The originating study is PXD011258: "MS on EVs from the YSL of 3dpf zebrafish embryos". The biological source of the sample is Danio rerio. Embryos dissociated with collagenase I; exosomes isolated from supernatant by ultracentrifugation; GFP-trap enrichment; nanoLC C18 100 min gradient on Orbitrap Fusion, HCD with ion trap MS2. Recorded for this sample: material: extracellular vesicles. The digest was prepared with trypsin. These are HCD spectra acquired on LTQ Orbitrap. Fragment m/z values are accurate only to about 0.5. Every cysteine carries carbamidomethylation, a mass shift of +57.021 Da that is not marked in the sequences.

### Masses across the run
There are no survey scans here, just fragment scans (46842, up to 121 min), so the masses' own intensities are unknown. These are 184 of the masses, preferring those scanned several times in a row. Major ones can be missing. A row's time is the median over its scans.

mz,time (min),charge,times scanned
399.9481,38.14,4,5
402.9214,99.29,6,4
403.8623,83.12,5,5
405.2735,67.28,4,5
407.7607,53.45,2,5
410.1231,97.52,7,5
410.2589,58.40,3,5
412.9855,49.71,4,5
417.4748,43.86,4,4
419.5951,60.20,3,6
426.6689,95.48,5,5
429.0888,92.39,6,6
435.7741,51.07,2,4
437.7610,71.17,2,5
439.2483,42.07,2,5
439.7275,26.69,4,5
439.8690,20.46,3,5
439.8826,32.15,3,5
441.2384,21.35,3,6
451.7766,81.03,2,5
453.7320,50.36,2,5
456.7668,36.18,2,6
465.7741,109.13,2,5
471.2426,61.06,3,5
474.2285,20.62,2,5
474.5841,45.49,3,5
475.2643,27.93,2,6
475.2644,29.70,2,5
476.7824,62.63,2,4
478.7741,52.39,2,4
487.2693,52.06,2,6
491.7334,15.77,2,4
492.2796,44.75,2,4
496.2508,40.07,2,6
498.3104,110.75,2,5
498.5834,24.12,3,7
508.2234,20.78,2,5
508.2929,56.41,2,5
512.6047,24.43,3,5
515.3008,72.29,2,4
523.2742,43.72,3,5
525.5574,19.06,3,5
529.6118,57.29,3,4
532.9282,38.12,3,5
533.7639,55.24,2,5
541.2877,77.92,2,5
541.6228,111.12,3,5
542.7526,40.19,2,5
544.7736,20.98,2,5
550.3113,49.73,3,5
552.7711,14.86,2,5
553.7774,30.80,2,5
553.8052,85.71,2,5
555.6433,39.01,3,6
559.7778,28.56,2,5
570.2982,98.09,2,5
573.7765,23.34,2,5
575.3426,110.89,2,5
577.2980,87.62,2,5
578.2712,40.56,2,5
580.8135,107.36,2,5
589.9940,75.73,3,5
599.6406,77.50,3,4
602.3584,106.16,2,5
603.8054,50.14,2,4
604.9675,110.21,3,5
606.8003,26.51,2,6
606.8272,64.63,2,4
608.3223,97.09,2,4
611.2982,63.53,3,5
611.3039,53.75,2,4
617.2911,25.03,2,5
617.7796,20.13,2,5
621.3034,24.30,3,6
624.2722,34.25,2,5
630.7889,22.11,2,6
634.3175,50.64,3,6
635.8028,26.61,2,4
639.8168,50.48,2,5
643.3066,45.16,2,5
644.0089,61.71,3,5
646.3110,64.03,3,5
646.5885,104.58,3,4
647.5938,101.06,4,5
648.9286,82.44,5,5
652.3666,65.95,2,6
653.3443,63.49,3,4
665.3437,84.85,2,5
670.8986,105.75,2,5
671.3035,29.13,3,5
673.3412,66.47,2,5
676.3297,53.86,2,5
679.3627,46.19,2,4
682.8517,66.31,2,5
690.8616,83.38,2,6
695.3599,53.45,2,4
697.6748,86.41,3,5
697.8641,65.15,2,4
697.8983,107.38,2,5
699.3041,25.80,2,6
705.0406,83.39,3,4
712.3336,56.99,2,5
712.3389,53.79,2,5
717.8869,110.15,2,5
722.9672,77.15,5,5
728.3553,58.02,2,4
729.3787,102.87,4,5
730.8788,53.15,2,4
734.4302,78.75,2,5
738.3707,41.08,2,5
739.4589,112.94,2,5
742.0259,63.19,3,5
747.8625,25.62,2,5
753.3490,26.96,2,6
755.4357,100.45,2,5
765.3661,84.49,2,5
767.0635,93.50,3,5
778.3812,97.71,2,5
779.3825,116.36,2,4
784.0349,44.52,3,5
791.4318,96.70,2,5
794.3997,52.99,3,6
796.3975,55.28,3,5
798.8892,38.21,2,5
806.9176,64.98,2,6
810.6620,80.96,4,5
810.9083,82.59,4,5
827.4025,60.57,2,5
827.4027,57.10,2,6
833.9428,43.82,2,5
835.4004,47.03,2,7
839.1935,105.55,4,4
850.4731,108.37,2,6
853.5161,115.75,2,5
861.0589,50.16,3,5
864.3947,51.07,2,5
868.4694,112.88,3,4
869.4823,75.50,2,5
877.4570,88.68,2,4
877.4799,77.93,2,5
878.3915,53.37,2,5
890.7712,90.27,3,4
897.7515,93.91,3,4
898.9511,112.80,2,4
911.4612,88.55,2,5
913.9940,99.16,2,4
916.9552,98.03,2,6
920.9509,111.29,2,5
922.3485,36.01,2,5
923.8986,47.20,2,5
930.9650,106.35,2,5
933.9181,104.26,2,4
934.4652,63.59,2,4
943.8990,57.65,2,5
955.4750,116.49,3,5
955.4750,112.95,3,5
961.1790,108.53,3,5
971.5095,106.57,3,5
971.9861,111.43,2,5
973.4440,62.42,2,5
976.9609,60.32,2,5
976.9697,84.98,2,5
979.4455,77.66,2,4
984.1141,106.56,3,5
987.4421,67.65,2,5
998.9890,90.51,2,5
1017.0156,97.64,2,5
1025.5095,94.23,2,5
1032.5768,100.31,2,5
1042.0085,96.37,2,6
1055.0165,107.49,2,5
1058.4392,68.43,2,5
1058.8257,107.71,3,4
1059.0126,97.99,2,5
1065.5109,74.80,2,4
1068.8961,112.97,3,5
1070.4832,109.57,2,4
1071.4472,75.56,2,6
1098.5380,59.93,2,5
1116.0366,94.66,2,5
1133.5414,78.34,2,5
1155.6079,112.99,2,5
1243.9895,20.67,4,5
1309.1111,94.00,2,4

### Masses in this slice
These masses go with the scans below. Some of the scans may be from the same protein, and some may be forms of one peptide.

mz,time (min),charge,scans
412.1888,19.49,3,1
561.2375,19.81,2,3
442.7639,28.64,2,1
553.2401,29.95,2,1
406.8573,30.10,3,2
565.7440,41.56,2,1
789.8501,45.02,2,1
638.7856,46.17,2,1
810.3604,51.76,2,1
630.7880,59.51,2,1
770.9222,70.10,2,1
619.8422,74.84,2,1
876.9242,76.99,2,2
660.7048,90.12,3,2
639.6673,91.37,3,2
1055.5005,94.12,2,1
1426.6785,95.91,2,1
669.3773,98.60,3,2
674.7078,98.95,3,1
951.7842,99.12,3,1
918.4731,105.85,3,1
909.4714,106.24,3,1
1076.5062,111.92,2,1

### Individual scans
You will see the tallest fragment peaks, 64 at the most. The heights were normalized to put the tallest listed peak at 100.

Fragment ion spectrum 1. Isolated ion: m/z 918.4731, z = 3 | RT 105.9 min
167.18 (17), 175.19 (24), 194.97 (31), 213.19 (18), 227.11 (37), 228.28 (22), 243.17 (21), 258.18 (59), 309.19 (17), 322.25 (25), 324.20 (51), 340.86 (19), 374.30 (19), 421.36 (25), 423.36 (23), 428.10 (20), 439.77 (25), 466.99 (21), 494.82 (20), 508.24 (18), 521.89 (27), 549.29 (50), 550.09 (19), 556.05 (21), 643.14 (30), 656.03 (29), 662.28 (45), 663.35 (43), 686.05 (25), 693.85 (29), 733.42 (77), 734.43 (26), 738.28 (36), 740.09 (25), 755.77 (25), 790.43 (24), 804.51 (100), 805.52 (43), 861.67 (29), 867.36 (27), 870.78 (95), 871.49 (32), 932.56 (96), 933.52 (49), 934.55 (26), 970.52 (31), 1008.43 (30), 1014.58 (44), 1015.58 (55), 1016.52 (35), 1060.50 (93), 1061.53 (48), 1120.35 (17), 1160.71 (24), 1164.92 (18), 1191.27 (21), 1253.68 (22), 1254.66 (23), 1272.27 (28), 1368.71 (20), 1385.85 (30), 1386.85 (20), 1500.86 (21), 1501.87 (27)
Rank 1: SAVIQCINQPAAS(fo)PEVQQAAIQVFR - good
Fragment assignments:
- y(1), 175.19
- b(3), 258.18
- y(2), 322.25
- y(3), 421.36
- y(8)^2, 466.99
- y(4), 549.29
- y(4) isotope, 550.09
- y(5), 662.28
- y(12)^2, 693.85
- y(6), 733.42
- y(6) isotope, 734.43
- y(7), 804.51
- y(7) isotope, 805.52
- y(16)-18^2, 861.67
- y(16)^2, 870.78
- y(8), 932.56
- y(8) isotope, 933.52
- b(9), 1014.58
- y(9), 1060.50
- y(9) isotope, 1061.53
- b(12), 1253.68
- b(13), 1368.71
- y(12), 1385.85
- y(12) isotope, 1386.85
- y(13), 1500.86

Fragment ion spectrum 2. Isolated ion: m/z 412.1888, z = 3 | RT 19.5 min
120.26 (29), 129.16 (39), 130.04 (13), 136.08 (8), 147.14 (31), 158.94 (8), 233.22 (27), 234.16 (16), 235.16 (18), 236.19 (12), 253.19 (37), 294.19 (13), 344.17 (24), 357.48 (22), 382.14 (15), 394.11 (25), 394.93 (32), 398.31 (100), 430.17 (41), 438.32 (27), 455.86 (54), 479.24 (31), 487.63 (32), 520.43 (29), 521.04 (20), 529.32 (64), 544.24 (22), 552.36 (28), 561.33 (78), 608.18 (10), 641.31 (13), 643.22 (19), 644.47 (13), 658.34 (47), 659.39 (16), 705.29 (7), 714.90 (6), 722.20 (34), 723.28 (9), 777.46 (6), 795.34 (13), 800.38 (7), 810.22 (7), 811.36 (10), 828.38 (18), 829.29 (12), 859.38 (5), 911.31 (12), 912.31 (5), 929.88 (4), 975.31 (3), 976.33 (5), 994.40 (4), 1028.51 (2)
Rank 1: IFDHNEANM(ox)K - firm
Fragment assignments:
- imm. F, 120.26
- y(1)-18, 129.16
- y(1), 147.14
- a(2), 233.22
- y(2), 294.19
- y(7)^2, 430.17
- y(4), 479.24
- y(8)^2, 487.63
- y(9)-18^2, 552.36
- y(9)^2, 561.33
- y(5), 608.18
- y(6)-17, 705.29
- y(6), 722.20
- y(6) isotope, 723.28
- y(7), 859.38

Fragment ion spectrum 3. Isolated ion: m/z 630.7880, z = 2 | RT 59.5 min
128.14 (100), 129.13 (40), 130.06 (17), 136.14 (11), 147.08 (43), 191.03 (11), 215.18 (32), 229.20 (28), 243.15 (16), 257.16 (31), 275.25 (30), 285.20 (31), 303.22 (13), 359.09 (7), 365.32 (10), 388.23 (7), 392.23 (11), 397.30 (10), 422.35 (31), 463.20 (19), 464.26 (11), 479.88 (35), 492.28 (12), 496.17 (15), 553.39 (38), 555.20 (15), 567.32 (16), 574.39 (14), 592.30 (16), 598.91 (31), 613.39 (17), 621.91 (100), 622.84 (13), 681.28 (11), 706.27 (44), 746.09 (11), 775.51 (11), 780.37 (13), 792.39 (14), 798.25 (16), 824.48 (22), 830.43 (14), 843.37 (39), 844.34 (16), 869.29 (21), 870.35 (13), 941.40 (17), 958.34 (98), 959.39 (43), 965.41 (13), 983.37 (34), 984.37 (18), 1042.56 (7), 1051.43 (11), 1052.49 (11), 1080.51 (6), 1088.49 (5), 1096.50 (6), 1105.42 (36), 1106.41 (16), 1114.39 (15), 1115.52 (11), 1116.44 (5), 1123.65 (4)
Rank 1: (ac)-IFDHNEANMK - fair
Fragment assignments:
- a(1), 128.14
- y(1), 147.08
- a(2), 275.25
- b(2)-18, 285.20
- b(2), 303.22
- y(3), 392.23
- y(7)^2, 422.35
- y(4), 463.20
- y(8)^2, 479.88
- b(8)^2, 492.28
- y(9)^2, 553.39
- b(4), 555.20
- y(5), 592.30
- precursor-18^2, 621.91
- y(6), 706.27
- b(6)-18, 780.37
- b(6), 798.25
- y(7), 843.37
- y(7) isotope, 844.34
- b(7), 869.29
- b(7) isotope, 870.35
- y(8), 958.34
- y(8) isotope, 959.39
- b(8)-18, 965.41
- b(8), 983.37
- b(8) isotope, 984.37
- y(9)-17, 1088.49
- b(9)-18, 1096.50
- y(9), 1105.42
- y(9) isotope, 1106.41
- b(9), 1114.39
- b(9) isotope, 1115.52

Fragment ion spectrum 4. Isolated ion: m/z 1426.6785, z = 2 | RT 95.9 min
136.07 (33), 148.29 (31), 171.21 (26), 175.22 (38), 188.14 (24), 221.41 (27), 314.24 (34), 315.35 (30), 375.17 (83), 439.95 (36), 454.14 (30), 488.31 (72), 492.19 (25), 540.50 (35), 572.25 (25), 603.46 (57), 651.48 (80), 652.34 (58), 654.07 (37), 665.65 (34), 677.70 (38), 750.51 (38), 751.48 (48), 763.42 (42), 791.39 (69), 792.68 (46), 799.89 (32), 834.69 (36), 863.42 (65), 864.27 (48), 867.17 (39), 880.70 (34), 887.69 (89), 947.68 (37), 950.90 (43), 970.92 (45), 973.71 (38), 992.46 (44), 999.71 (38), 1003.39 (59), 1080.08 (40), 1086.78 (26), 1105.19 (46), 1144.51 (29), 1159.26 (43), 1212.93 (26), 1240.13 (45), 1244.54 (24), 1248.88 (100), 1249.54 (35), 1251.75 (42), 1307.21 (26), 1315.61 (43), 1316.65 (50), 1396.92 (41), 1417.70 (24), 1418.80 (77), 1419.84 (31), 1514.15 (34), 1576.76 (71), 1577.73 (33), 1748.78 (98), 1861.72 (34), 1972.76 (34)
Rank 1: AVADYTLEQIGDCTGNQEHVYLSLR - firm
Fragment assignments:
- imm. Y, 136.07
- b(2), 171.21
- y(1), 175.22
- y(3), 375.17
- y(4), 488.31
- a(5), 492.19
- y(5), 651.48
- y(6), 750.51
- b(8), 863.42
- y(7), 887.69
- b(11)-17, 1144.51
- y(21)^2, 1248.88
- y(11), 1315.61
- precursor-18^2, 1417.70
- y(13), 1576.76
- y(13) isotope, 1577.73
- y(15), 1748.78
- y(16), 1861.72

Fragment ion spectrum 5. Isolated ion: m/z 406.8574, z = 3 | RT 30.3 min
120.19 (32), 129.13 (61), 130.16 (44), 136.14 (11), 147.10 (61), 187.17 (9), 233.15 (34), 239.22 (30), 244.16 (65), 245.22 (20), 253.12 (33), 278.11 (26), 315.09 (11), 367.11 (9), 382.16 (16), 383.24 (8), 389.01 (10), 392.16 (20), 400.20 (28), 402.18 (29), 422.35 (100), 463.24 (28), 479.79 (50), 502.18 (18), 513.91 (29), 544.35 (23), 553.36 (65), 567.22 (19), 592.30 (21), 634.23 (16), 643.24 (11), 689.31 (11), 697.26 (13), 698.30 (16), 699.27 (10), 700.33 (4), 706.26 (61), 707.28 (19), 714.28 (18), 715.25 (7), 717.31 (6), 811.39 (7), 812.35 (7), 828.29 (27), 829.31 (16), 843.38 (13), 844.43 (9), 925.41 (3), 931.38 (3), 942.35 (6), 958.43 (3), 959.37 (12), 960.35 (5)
Compared with scan 2, the neutral mass is about 15.99 Da lighter. The peaks in common include that scan's y(1). Moved by the same mass: scan 2's y(2) to 278.11, y(4) to 463.24, y(5) to 592.30, y(6) to 706.26, y(7) to 843.38.
Rank 1: IFDHNEANMK - firm
Fragment assignments:
- imm. F, 120.19
- y(1)-18, 129.13
- y(1), 147.10
- a(2), 233.15
- y(2), 278.11
- y(3), 392.16
- y(7)^2, 422.35
- y(4), 463.24
- y(8)^2, 479.79
- y(9)-18^2, 544.35
- y(9)^2, 553.36
- y(5), 592.30
- y(6)-17, 689.31
- y(6), 706.26
- y(6) isotope, 707.28
- y(7), 843.38
- y(8), 958.43

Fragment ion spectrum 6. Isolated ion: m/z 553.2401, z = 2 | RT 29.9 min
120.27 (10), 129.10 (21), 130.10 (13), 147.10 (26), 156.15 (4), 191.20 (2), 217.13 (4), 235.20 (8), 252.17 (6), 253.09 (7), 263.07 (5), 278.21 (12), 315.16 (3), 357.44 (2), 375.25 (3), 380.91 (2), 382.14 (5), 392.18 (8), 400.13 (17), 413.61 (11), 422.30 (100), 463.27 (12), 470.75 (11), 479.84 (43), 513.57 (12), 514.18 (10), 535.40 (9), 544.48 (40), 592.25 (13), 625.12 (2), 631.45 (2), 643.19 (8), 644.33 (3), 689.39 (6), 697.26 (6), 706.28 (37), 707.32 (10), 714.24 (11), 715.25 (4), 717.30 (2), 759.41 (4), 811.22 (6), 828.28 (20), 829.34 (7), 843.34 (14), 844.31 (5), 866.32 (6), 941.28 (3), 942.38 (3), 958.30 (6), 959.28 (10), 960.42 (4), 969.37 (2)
Relative to scan 5, this peptide measures about 113.08 Da lighter. Recurring here: that scan's y(3), y(4), y(5), y(6), y(7), y(7)^2, y(8) and y(8)^2.
Rank 1: FDHNEANMK - firm
Fragment assignments:
- y(1)-18, 129.10
- y(1), 147.10
- a(2), 235.20
- b(2), 263.07
- y(2), 278.21
- b(3)-18, 382.14
- y(3), 392.18
- b(3), 400.13
- y(7)^2, 422.30
- y(4), 463.27
- y(8)-18^2, 470.75
- y(8)^2, 479.84
- b(4), 514.18
- precursor-18^2, 544.48
- y(5), 592.25
- b(5)-18, 625.12
- b(5), 643.19
- b(5) isotope, 644.33
- b(6)-17, 697.26
- y(6), 706.28
- y(6) isotope, 707.32
- b(6), 714.24
- b(6) isotope, 715.25
- b(7)-17, 811.22
- b(7), 828.28
- b(7) isotope, 829.34
- y(7), 843.34
- y(7) isotope, 844.31
- y(8), 958.30
- b(8), 959.28
- b(8) isotope, 960.42

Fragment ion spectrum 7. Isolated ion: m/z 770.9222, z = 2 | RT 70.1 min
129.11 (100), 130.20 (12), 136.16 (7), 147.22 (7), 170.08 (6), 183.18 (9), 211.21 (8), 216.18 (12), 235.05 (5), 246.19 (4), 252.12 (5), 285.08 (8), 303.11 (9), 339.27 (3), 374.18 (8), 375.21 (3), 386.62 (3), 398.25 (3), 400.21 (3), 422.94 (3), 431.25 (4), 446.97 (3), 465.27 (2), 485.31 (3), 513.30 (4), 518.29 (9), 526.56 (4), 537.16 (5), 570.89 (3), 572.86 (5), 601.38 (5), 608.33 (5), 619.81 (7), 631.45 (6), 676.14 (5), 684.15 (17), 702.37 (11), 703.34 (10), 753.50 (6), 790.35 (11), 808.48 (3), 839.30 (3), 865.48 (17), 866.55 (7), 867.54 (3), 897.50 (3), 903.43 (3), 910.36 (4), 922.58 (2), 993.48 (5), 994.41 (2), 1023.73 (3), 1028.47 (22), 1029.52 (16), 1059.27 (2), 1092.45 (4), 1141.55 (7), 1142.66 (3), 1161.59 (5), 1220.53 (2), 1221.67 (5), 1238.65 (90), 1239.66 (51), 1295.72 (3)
Rank 1: SSKPIYYALSNAVK - firm
Fragment assignments:
- y(1)-18, 129.11
- imm. Y, 136.16
- y(2), 246.19
- b(3)-18, 285.08
- b(3), 303.11
- b(4), 400.21
- y(4), 431.25
- a(5), 485.31
- b(5), 513.30
- y(5), 518.29
- y(11)^2, 619.81
- y(6), 631.45
- y(12)^2, 684.15
- y(7), 702.37
- b(7), 839.30
- y(8), 865.48
- y(8) isotope, 866.55
- b(8), 910.36
- y(9), 1028.47
- y(9) isotope, 1029.52
- b(10)-18, 1092.45
- y(10), 1141.55
- y(10) isotope, 1142.66
- y(11)-17, 1221.67
- y(11), 1238.65
- y(11) isotope, 1239.66
- b(12), 1295.72

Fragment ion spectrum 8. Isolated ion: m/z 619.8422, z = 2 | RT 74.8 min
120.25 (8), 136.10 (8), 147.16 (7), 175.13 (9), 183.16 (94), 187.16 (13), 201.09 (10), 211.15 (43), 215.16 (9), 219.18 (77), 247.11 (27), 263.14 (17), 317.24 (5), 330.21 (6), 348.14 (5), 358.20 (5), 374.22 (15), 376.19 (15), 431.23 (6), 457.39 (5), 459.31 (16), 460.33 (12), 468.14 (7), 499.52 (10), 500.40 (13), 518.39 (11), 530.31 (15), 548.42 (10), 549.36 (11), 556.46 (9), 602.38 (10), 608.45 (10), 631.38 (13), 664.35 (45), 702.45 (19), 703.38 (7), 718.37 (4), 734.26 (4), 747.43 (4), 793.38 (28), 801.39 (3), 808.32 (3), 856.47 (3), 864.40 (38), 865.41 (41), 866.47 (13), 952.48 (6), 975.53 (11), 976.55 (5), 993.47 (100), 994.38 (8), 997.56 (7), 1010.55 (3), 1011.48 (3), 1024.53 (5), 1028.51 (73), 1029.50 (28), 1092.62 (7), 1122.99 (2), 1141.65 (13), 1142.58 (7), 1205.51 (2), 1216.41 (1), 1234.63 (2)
Compared with scan 7, the neutral mass is about 302.16 Da lighter. The peaks in common include scan 7's y(4), y(5), y(6), y(7), y(8), y(9) and y(10). Shifted by that mass: that scan's b(5) to 211.15 (b(2) here), b(8) to 608.45 (b(5) here), b(12) to 993.47 (b(9) here).
Rank 1: PIYYALSNAVK - firm
Fragment assignments:
- imm. Y, 136.10
- y(1), 147.16
- a(2), 183.16
- b(2), 211.15
- y(3), 317.24
- b(3), 374.22
- y(4), 431.23
- y(5), 518.39
- b(5), 608.45
- y(6), 631.38
- y(7), 702.45
- b(7), 808.32
- y(8), 865.41
- y(8) isotope, 866.47
- b(9)-18, 975.53
- b(9), 993.47
- b(9) isotope, 994.38
- y(9)-18, 1010.55
- y(9), 1028.51
- y(9) isotope, 1029.50
- b(10), 1092.62
- y(10), 1141.65
- y(10) isotope, 1142.58

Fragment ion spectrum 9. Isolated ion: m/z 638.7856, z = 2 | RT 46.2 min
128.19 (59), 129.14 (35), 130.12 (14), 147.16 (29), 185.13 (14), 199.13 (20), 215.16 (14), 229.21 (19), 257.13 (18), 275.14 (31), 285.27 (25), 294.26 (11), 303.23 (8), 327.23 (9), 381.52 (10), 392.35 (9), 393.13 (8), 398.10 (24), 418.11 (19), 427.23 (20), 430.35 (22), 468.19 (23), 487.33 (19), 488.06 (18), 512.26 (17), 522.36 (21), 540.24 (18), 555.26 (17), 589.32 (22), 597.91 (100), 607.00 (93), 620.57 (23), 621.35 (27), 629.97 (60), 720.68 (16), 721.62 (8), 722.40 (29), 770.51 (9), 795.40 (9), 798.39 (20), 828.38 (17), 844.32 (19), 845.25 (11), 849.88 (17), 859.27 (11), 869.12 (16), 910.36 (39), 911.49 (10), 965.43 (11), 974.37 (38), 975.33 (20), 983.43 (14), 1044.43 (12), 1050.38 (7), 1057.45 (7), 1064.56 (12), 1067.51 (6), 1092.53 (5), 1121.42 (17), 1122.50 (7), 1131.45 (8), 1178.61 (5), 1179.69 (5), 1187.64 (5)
Relative to scan 2, the neutral mass is about 42.01 Da heavier. Recurring here: that scan's y(1), y(2), y(6), y(7) and y(7)^2.
Rank 1: (ac)-IFDHNEANM(ox)K - good
Fragment assignments:
- a(1), 128.19
- y(1), 147.16
- a(2), 275.14
- b(2)-18, 285.27
- y(2), 294.26
- b(2), 303.23
- b(3), 418.11
- y(7)^2, 430.35
- b(4), 555.26
- precursor-18^2, 629.97
- y(6), 722.40
- b(6), 798.39
- y(7), 859.27
- b(8)-18, 965.43
- y(8), 974.37
- y(8) isotope, 975.33
- b(8), 983.43
- y(9), 1121.42
- y(9) isotope, 1122.50

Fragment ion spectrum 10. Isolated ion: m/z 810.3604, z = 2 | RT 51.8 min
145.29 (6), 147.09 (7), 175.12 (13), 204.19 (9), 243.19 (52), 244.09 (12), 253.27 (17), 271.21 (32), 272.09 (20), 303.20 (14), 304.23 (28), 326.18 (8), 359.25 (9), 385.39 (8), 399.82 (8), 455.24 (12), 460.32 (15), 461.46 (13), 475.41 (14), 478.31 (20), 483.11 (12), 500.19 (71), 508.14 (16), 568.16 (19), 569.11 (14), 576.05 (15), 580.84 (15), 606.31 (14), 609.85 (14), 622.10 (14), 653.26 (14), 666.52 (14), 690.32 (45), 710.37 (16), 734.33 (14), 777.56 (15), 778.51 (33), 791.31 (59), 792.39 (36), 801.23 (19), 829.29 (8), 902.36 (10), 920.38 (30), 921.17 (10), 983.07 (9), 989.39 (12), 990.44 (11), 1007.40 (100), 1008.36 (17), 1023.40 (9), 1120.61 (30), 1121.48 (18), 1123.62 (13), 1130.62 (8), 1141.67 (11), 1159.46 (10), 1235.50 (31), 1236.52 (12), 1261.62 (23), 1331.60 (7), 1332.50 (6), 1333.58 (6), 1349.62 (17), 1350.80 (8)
Rank 1: (ac)-DLNDLSETTNGENR - fair
Fragment assignments:
- y(1), 175.12
- a(2), 243.19
- b(2), 271.21
- b(4)-17, 483.11
- b(4), 500.19
- y(6), 690.32
- y(7), 791.31
- y(7) isotope, 792.39
- precursor-18^2, 801.23
- b(7), 829.29
- y(8)-18 or a(8), 902.36
- y(8), 920.38
- y(9)-18, 989.39
- y(9), 1007.40
- y(9) isotope, 1008.36
- y(10), 1120.61
- y(10) isotope, 1121.48
- y(11), 1235.50
- y(11) isotope, 1236.52
- y(12), 1349.62
- y(12) isotope, 1350.80

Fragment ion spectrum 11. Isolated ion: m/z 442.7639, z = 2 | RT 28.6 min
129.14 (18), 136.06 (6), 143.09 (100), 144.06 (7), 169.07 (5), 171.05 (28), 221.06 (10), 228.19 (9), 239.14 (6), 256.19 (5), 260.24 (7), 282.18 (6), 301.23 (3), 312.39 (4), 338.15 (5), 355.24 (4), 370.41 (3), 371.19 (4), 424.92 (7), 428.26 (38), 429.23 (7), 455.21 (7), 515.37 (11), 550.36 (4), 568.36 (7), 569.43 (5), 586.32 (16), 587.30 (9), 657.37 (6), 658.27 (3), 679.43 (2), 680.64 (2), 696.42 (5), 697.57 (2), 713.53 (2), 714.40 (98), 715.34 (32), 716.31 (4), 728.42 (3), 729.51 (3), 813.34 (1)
Rank 1: AVGAASPALK - firm
Fragment assignments:
- y(1)-18, 129.14
- a(2), 143.09
- b(2), 171.05
- b(3), 228.19
- y(2), 260.24
- b(4)-17, 282.18
- y(4), 428.26
- y(5), 515.37
- y(6)-18, 568.36
- y(6), 586.32
- y(7), 657.37
- y(7) isotope, 658.27
- y(8)-18, 696.42
- y(8)-18 isotope, 697.57
- y(8), 714.40
- y(8) isotope, 715.34

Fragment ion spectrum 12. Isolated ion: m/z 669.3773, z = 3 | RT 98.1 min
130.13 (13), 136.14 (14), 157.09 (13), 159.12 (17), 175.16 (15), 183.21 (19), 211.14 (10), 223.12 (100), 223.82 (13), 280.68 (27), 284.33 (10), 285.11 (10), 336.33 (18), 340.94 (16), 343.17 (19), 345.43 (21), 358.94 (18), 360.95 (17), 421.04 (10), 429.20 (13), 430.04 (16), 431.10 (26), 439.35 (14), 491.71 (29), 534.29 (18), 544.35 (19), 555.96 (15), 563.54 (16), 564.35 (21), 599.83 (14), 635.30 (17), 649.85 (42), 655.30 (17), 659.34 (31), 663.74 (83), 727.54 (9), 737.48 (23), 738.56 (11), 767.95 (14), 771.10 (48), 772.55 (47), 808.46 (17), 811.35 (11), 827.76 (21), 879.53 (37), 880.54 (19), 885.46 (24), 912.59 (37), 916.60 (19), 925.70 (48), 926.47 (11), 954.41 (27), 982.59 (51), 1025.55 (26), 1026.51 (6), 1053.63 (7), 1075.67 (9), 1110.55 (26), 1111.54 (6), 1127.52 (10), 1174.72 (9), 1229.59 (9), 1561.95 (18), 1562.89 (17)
Rank 1: (+26)-RGLISALAAPVLEEDRNR - fair
Fragment assignments:
- y(1)-18, 157.09
- y(1), 175.16
- b(1), 183.21
- y(3)^2 or b(2)-17, 223.12
- y(4)^2, 280.68
- y(5)^2, 345.43
- y(9)^2, 564.35
- y(10)^2, 599.83
- y(11)^2, 635.30
- b(13)^2, 659.34
- precursor-18^3, 663.74
- y(13)^2, 727.54
- b(7), 737.48
- b(7) isotope, 738.56
- y(14)^2, 771.10
- b(15)-18^2, 772.55
- b(8), 808.46
- y(15)^2, 827.76
- b(9), 879.53
- b(9) isotope, 880.54
- y(17)^2, 912.59
- b(17)^2, 916.60
- b(11), 1075.67
- y(9)-17, 1110.55
- y(9)-17 isotope, 1111.54
- y(9), 1127.52
- b(15), 1561.95
- b(15) isotope, 1562.89

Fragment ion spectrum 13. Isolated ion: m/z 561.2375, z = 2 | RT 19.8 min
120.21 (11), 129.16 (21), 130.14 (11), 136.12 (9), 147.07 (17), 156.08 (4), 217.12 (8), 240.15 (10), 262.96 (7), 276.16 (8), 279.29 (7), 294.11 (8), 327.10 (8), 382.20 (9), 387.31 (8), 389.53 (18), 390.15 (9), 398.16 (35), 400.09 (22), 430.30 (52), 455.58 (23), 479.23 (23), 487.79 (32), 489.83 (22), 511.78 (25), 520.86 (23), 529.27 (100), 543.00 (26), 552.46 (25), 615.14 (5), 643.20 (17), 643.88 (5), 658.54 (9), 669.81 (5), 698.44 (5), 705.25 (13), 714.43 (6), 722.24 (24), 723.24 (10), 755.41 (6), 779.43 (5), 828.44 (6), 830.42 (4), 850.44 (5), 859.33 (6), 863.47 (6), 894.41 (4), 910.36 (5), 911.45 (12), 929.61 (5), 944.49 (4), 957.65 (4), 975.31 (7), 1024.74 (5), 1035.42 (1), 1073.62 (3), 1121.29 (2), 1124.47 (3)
Compared with scan 6, the neutral mass is about 15.99 Da heavier. The peaks in common include scan 6's b(2), b(3), b(5), b(6), b(7) and y(1). Shifted by that mass: that scan's b(8) to 975.31, y(2) to 294.11, y(4) to 479.23, y(6) to 722.24, y(7) to 859.33.
Rank 1: FDHNEANM(ox)K - firm
Fragment assignments:
- y(1), 147.07
- y(4)^2, 240.15
- b(2), 262.96
- y(2)-18, 276.16
- y(2), 294.11
- b(3)-18, 382.20
- y(3)-18, 390.15
- b(3), 400.09
- y(7)^2, 430.30
- y(4), 479.23
- y(8)^2, 487.79
- precursor-18^2, 552.46
- a(5), 615.14
- b(5), 643.20
- y(6)-17, 705.25
- b(6), 714.43
- y(6), 722.24
- y(6) isotope, 723.24
- b(7), 828.44
- y(7), 859.33
- b(8), 975.31

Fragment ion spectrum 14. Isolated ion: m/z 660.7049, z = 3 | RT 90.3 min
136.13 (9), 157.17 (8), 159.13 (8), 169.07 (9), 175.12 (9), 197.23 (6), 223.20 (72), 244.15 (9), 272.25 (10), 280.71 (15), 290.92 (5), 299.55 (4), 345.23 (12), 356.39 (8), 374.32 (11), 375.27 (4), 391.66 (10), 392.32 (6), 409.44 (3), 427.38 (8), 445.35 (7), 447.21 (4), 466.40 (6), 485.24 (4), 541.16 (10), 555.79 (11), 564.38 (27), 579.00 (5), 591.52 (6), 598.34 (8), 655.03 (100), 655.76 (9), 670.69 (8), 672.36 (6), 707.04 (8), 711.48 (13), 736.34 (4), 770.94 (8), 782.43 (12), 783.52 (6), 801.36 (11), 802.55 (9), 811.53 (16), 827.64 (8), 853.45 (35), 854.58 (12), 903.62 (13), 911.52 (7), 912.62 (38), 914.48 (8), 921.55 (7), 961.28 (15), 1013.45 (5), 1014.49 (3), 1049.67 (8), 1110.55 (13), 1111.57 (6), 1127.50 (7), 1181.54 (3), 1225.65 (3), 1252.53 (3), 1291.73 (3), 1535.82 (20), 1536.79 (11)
Rank 1: RGLISALAAPVLEEDRNR - firm
Fragment assignments:
- y(1)-18, 157.17
- y(1), 175.12
- y(3)^2, 223.20
- y(4)^2, 280.71
- y(5)^2, 345.23
- b(7)^2, 356.39
- b(8)^2, 391.66
- b(9)^2, 427.38
- y(3), 445.35
- y(7)^2, 466.40
- y(13)^3, 485.24
- y(9)^2, 564.38
- b(6), 598.34
- precursor-18^3, 655.03
- y(5)-17, 672.36
- b(7), 711.48
- y(14)^2, 770.94
- b(8), 782.43
- b(8) isotope, 783.52
- y(6)-17, 801.36
- y(15)^2, 827.64
- b(9), 853.45
- b(9) isotope, 854.58
- b(17)^2 or y(17)-18^2, 903.62
- y(17)^2, 912.62
- y(7)-17, 914.48
- y(8)-17, 1013.45
- y(8)-17 isotope, 1014.49
- b(11), 1049.67
- y(9)-17, 1110.55
- y(9)-17 isotope, 1111.57
- y(9), 1127.50
- y(10)-17, 1181.54
- b(13), 1291.73
- b(15), 1535.82
- b(15) isotope, 1536.79

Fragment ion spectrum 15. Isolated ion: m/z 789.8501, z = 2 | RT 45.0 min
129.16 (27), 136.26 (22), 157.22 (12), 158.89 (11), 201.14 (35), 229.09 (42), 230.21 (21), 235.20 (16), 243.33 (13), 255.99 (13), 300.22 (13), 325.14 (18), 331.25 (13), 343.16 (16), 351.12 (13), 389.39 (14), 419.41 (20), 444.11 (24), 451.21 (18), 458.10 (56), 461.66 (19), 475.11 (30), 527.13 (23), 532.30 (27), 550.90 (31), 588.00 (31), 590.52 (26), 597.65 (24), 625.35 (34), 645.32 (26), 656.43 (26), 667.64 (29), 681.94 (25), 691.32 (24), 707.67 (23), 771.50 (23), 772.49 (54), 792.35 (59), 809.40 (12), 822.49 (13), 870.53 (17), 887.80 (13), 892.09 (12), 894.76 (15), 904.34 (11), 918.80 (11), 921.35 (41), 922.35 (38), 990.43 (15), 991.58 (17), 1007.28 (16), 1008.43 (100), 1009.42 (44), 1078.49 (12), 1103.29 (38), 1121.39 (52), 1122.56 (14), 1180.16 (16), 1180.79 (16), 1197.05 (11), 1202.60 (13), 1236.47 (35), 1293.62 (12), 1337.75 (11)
Rank 1: DLNDLSETTN(deam)GENR - good
Fragment assignments:
- a(2), 201.14
- b(2), 229.09
- b(3)-18, 325.14
- b(3), 343.16
- b(4), 458.10
- y(4), 475.11
- y(6), 691.32
- y(7), 792.35
- y(8)-17, 904.34
- y(8), 921.35
- y(9)-18, 990.43
- y(9), 1008.43
- y(9) isotope, 1009.42
- y(10), 1121.39
- y(10) isotope, 1122.56
- y(11), 1236.47

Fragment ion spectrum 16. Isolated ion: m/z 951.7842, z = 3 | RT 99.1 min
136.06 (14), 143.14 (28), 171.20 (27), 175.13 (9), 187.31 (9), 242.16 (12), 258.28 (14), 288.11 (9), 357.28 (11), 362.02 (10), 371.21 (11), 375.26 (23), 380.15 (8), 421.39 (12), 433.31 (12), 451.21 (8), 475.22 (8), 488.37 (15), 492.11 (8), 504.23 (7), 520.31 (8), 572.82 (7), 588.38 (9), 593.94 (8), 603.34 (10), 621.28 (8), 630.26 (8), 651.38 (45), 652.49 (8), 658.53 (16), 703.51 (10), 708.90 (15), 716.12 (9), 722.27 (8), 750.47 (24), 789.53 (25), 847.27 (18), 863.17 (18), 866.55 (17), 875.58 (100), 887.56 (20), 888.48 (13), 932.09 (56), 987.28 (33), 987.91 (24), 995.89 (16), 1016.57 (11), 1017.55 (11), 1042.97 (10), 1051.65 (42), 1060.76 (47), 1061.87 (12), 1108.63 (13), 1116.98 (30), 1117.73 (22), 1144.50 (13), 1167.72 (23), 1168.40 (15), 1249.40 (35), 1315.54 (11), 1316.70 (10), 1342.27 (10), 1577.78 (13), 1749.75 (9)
Relative to scan 4, the neutral mass is about 0.99 Da heavier. Recurring here: scan 4's b(2), y(1), y(3), y(4), y(5), y(6) and y(7).
Rank 1: AVADYTLEQIGDCTGN(deam)QEHVYLSLR - good
Fragment assignments:
- imm. Y, 136.06
- a(2), 143.14
- b(2), 171.20
- y(1), 175.13
- b(3), 242.16
- y(2), 288.11
- b(4) or y(3)-18, 357.28
- y(3), 375.26
- y(4), 488.37
- b(5), 520.31
- y(9)^2, 572.82
- b(6)-18, 603.34
- b(6), 621.28
- y(5), 651.38
- y(5) isotope, 652.49
- y(6), 750.47
- y(13)^2, 789.53
- y(14)^2, 847.27
- y(15)-18^2, 866.55
- y(15)^2, 875.58
- y(7), 887.56
- y(7) isotope, 888.48
- y(16)^2, 932.09
- y(17)^2, 995.89
- y(8), 1016.57
- y(18)-18^2, 1051.65
- y(18)^2, 1060.76
- y(19)^2, 1116.98
- y(9) or b(11)-17, 1144.50
- y(20)^2, 1167.72
- y(21)^2, 1249.40
- y(11), 1316.70
- y(23)^2, 1342.27
- y(13), 1577.78
- y(15), 1749.75

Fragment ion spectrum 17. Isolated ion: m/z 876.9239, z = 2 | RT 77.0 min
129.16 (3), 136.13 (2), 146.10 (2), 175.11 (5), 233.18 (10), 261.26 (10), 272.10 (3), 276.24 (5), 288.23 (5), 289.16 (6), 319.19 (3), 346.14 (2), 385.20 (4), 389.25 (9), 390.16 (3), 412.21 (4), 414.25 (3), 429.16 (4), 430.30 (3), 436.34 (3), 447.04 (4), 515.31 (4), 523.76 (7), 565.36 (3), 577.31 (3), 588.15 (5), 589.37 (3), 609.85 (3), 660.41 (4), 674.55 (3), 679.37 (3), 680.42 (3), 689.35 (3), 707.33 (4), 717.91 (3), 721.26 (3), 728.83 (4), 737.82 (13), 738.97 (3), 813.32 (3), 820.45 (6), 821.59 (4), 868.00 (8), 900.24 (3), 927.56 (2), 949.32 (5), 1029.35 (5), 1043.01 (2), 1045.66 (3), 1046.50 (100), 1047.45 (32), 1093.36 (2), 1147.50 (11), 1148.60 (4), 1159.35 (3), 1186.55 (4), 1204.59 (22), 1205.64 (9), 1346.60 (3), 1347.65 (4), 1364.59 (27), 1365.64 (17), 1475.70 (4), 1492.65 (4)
Rank 1: LFQCGTPECTSAILR - firm
Fragment assignments:
- y(1), 175.11
- a(2), 233.18
- b(2), 261.26
- y(2), 288.23
- b(3), 389.25
- b(3) isotope, 390.16
- y(9)^2, 523.76
- y(6), 660.41
- a(6), 679.37
- b(6)-18, 689.35
- b(6), 707.33
- y(13)-18^2, 737.82
- y(7), 820.45
- y(7) isotope, 821.59
- precursor-18^2, 868.00
- y(9), 1046.50
- y(9) isotope, 1047.45
- b(9), 1093.36
- y(10), 1147.50
- y(10) isotope, 1148.60
- y(11)-18, 1186.55
- y(11), 1204.59
- y(11) isotope, 1205.64
- y(12)-18, 1346.60
- y(12)-17, 1347.65
- y(12), 1364.59
- y(12) isotope, 1365.64
- y(13)-17, 1475.70
- y(13), 1492.65

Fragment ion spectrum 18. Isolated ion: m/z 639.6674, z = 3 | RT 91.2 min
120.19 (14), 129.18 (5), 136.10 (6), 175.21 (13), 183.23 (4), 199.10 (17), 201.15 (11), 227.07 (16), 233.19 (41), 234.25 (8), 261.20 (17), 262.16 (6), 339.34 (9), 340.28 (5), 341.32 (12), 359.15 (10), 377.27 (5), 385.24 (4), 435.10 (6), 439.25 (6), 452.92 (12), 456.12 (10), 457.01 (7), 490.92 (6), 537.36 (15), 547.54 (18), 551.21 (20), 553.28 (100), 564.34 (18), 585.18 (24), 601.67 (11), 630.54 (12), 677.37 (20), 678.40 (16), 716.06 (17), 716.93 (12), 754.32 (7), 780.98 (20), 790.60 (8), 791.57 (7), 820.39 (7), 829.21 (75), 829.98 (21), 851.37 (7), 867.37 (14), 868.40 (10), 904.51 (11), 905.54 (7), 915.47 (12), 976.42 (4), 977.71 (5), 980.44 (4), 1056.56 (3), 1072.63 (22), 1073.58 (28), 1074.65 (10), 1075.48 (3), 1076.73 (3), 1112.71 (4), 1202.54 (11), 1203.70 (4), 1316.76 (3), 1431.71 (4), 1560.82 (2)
Rank 1: LFPENDEPANILNFKR - firm
Fragment assignments:
- imm. F, 120.19
- y(1), 175.21
- a(2), 233.19
- b(2), 261.20
- y(5)^2, 339.34
- y(7)^2, 452.92
- y(14)^3, 553.28
- y(4), 564.34
- y(10)^2, 601.67
- y(5), 677.37
- y(12)^2, 716.06
- y(6), 790.60
- y(14)^2, 829.21
- y(7), 904.51
- y(7) isotope, 905.54
- y(9), 1072.63
- y(11), 1316.76

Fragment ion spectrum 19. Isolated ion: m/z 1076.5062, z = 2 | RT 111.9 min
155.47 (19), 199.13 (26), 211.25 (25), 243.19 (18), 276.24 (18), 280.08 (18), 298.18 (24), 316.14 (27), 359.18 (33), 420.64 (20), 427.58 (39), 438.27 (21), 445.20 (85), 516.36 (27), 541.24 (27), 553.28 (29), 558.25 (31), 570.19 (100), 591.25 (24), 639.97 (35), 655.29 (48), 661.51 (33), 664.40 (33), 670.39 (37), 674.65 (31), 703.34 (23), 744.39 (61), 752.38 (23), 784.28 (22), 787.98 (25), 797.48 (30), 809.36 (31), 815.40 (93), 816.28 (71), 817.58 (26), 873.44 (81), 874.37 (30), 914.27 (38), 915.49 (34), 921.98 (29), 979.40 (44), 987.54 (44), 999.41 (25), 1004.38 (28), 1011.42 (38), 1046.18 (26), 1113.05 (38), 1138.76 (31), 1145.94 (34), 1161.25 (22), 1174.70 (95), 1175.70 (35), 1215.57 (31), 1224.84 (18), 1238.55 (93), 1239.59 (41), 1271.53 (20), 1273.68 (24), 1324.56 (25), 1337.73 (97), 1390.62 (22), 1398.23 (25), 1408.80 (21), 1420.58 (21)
Rank 1: (ac)-SSVEIDAAVYAMGM(ox)VPNPSR - good
Fragment assignments:
- b(2)-18, 199.13
- b(3)-18, 298.18
- b(3), 316.14
- y(3), 359.18
- b(4), 445.20
- b(5)-17, 541.24
- y(5)-17, 553.28
- b(5), 558.25
- y(5), 570.19
- b(6)-18, 655.29
- b(7), 744.39
- b(8)-18, 797.48
- b(8), 815.40
- y(8), 873.44
- y(8) isotope, 874.37
- y(9), 1004.38
- y(11), 1238.55
- y(11) isotope, 1239.59
- y(12), 1337.73
- y(13)-18, 1390.62
- y(13), 1408.80

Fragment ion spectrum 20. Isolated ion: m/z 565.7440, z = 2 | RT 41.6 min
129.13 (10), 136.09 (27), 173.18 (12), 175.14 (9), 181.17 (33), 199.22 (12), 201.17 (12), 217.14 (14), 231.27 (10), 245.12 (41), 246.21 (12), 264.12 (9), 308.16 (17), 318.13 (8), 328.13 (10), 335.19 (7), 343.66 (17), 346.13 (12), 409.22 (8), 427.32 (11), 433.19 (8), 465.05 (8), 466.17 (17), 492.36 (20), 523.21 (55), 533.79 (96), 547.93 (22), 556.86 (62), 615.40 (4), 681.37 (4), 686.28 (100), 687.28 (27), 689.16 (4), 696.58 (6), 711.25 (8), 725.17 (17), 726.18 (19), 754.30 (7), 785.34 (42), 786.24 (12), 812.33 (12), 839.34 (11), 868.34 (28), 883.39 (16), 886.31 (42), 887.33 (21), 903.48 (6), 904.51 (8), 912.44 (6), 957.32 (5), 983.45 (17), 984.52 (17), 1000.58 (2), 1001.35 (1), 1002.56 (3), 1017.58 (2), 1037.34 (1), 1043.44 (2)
Rank 1: M(ox)PTVYGMCR - firm
Fragment assignments:
- imm. Y, 136.09
- y(1), 175.14
- a(2), 217.14
- b(2), 245.12
- b(3)-18, 328.13
- y(2), 335.19
- y(5)^2, 343.66
- b(3), 346.13
- y(3), 466.17
- y(8)^2, 492.36
- y(4), 523.21
- precursor-18^2, 556.86
- y(5), 686.28
- y(5) isotope, 687.28
- y(6), 785.34
- y(6) isotope, 786.24
- y(7)-18, 868.34
- y(7), 886.31
- y(7) isotope, 887.33
- y(8), 983.45

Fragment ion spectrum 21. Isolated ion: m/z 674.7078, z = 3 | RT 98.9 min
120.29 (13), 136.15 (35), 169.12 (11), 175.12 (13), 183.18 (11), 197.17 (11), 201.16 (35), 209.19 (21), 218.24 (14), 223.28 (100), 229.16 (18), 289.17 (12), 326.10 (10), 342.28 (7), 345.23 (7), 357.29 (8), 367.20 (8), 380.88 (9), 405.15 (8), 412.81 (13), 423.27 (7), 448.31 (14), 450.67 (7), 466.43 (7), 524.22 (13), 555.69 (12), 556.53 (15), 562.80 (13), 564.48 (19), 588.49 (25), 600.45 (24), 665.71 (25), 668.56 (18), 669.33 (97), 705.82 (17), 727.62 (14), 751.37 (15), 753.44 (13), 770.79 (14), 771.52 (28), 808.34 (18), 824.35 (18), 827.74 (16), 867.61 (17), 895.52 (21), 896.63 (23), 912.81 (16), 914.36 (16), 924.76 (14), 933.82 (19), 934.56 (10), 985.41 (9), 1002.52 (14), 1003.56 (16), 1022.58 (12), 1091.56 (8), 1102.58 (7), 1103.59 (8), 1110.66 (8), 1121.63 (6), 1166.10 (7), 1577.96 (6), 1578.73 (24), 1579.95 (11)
Rank 1: (ac)-RGLISALAAPVLEEDRNR - tentative
Fragment assignments:
- y(1), 175.12
- y(3)^2, 223.28
- y(2), 289.17
- y(5)^2, 345.23
- b(8)^2, 412.81
- b(9)^2, 448.31
- y(7)^2, 466.43
- y(9)^2, 564.48
- y(13)^2, 727.62
- b(7), 753.44
- y(14)^2, 770.79
- b(8), 824.35
- y(15)^2, 827.74
- b(16)^2, 867.61
- b(9), 895.52
- y(17)^2, 912.81
- y(7)-17, 914.36
- b(17)^2, 924.76
- b(11), 1091.56
- b(15), 1577.96

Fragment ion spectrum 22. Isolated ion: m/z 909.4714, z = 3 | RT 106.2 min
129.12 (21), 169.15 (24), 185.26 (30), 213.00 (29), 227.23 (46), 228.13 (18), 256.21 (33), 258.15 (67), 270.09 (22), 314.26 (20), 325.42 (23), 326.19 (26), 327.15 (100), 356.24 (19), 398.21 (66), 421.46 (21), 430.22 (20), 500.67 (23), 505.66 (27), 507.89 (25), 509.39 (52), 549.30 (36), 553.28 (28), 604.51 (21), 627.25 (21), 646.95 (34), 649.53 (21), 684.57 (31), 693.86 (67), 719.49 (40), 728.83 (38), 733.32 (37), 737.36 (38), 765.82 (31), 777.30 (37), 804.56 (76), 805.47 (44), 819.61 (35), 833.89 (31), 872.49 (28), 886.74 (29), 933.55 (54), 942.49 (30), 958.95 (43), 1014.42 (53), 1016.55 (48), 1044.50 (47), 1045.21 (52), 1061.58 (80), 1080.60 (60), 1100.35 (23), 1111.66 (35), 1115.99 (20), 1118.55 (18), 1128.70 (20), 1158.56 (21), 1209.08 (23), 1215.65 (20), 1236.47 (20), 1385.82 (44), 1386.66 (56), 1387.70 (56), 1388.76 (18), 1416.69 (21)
Relative to scan 1, this peptide measures about 27.01 Da lighter. Recurring here: that scan's b(3), b(9), y(3), y(4), y(6), y(7) and y(12)^2.
Rank 1: SAVIQCINQPAASPEVQQ(deam)AAIQVFR - good
Fragment assignments:
- b(3), 258.15
- y(3), 421.46
- b(9)^2, 507.89
- y(4), 549.30
- b(12)^2, 627.25
- y(12)^2, 693.86
- b(14)^2, 719.49
- y(6), 733.32
- y(13)^2, 737.36
- y(7), 804.56
- y(7) isotope, 805.47
- b(16)^2, 833.89
- y(8), 933.55
- b(9), 1014.42
- y(9), 1061.58
- b(21)-18^2, 1080.60
- b(10), 1111.66
- y(12), 1386.66
- y(12) isotope, 1387.70

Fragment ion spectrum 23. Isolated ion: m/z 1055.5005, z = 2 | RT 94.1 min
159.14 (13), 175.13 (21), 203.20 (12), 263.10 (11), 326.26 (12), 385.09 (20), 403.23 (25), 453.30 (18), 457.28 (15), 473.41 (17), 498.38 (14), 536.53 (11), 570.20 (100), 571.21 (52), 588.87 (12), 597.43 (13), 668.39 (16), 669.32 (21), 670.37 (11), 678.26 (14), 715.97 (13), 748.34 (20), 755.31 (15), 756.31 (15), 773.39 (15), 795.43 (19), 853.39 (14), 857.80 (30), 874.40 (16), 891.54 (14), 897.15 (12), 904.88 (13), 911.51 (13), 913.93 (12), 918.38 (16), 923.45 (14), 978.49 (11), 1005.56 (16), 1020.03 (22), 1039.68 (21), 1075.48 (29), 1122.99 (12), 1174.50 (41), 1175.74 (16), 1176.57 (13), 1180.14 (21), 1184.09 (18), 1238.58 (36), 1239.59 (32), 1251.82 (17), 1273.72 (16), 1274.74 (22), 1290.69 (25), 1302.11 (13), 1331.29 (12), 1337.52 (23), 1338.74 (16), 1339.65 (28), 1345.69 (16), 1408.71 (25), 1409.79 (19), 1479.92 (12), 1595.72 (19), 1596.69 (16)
Relative to scan 19, this peptide measures about 42.01 Da lighter. Recurring here: that scan's y(5), y(11), y(12) and y(13). Shifted by that mass: that scan's b(4) to 403.23, b(8) to 773.39.
Rank 1: SSVEIDAAVYAM(ox)GMVPNPSR - good / SSVEIDAAVYAMGM(ox)VPNPSR - speculative
The doubt is over which residue is modified.
Fragment assignments, taking the likeliest candidate:
- y(1) or b(2), 175.13
- b(4)-18, 385.09
- b(4), 403.23
- y(4), 473.41
- y(5), 570.20
- y(6) or y(12)^2, 669.32
- b(8)-18, 755.31
- b(8), 773.39
- y(10), 1075.48
- y(11), 1238.58
- y(11) isotope, 1239.59
- y(12), 1337.52
- y(13), 1408.71
- y(13) isotope, 1409.79

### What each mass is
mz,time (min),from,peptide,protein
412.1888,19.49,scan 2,IFDHNEANM(ox)K,apobb.1
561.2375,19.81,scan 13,FDHNEANM(ox)K,apobb.1
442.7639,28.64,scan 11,AVGAASPALK,apobb.1
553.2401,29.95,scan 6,FDHNEANMK,apobb.1
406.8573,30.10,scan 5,IFDHNEANMK,apobb.1
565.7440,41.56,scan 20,M(ox)PTVYGMCR,apobb.1
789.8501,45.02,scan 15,DLNDLSETTN(deam)GENR,apobb.1
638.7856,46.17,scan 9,(ac)-IFDHNEANM(ox)K,apobb.1
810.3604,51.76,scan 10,(ac)-DLNDLSETTNGENR (uncertain),"apobb.1, if the peptide is right"
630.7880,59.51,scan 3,(ac)-IFDHNEANMK (uncertain),"apobb.1, if the peptide is right"
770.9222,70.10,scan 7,SSKPIYYALSNAVK,apobb.1
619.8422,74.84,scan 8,PIYYALSNAVK,apobb.1
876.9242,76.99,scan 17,LFQCGTPECTSAILR,apobb.1
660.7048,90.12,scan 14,RGLISALAAPVLEEDRNR,apobb.1
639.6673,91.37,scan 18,LFPENDEPANILNFKR,apobb.1
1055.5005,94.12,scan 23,SSVEIDAAVYAM(ox)GMVPNPSR (site uncertain),apobb.1
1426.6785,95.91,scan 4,AVADYTLEQIGDCTGNQEHVYLSLR,apobb.1
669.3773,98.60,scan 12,(+26)-RGLISALAAPVLEEDRNR (uncertain),"apobb.1, if the peptide is right"
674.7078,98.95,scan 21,(ac)-RGLISALAAPVLEEDRNR (only a guess),"apobb.1, if the peptide is right"
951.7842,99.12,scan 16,AVADYTLEQIGDCTGN(deam)QEHVYLSLR,apobb.1
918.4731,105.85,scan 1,SAVIQCINQPAAS(fo)PEVQQAAIQVFR,apobb.1
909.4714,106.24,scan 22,SAVIQCINQPAASPEVQQ(deam)AAIQVFR,apobb.1
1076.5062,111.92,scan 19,(ac)-SSVEIDAAVYAMGM(ox)VPNPSR,apobb.1

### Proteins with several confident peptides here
- Scans 1, 2, 4, 5, 6, 7, 8, 9, 11, 13, 14, 15, 16, 17, 18, 19, 20, 22 and 23: 13 peptides of Apolipoprotein Bb, tandem duplicate 1 isoform X1 (apobb.1, A0A8M2B7H0). These scans cover residues 126-158, 160-168, 278-287, 313-326, 364-378, 386-405, 419-432, 447-471 and 479-513 of its 3739 residues. Scans 3, 10, 12 and 21 may belong here too.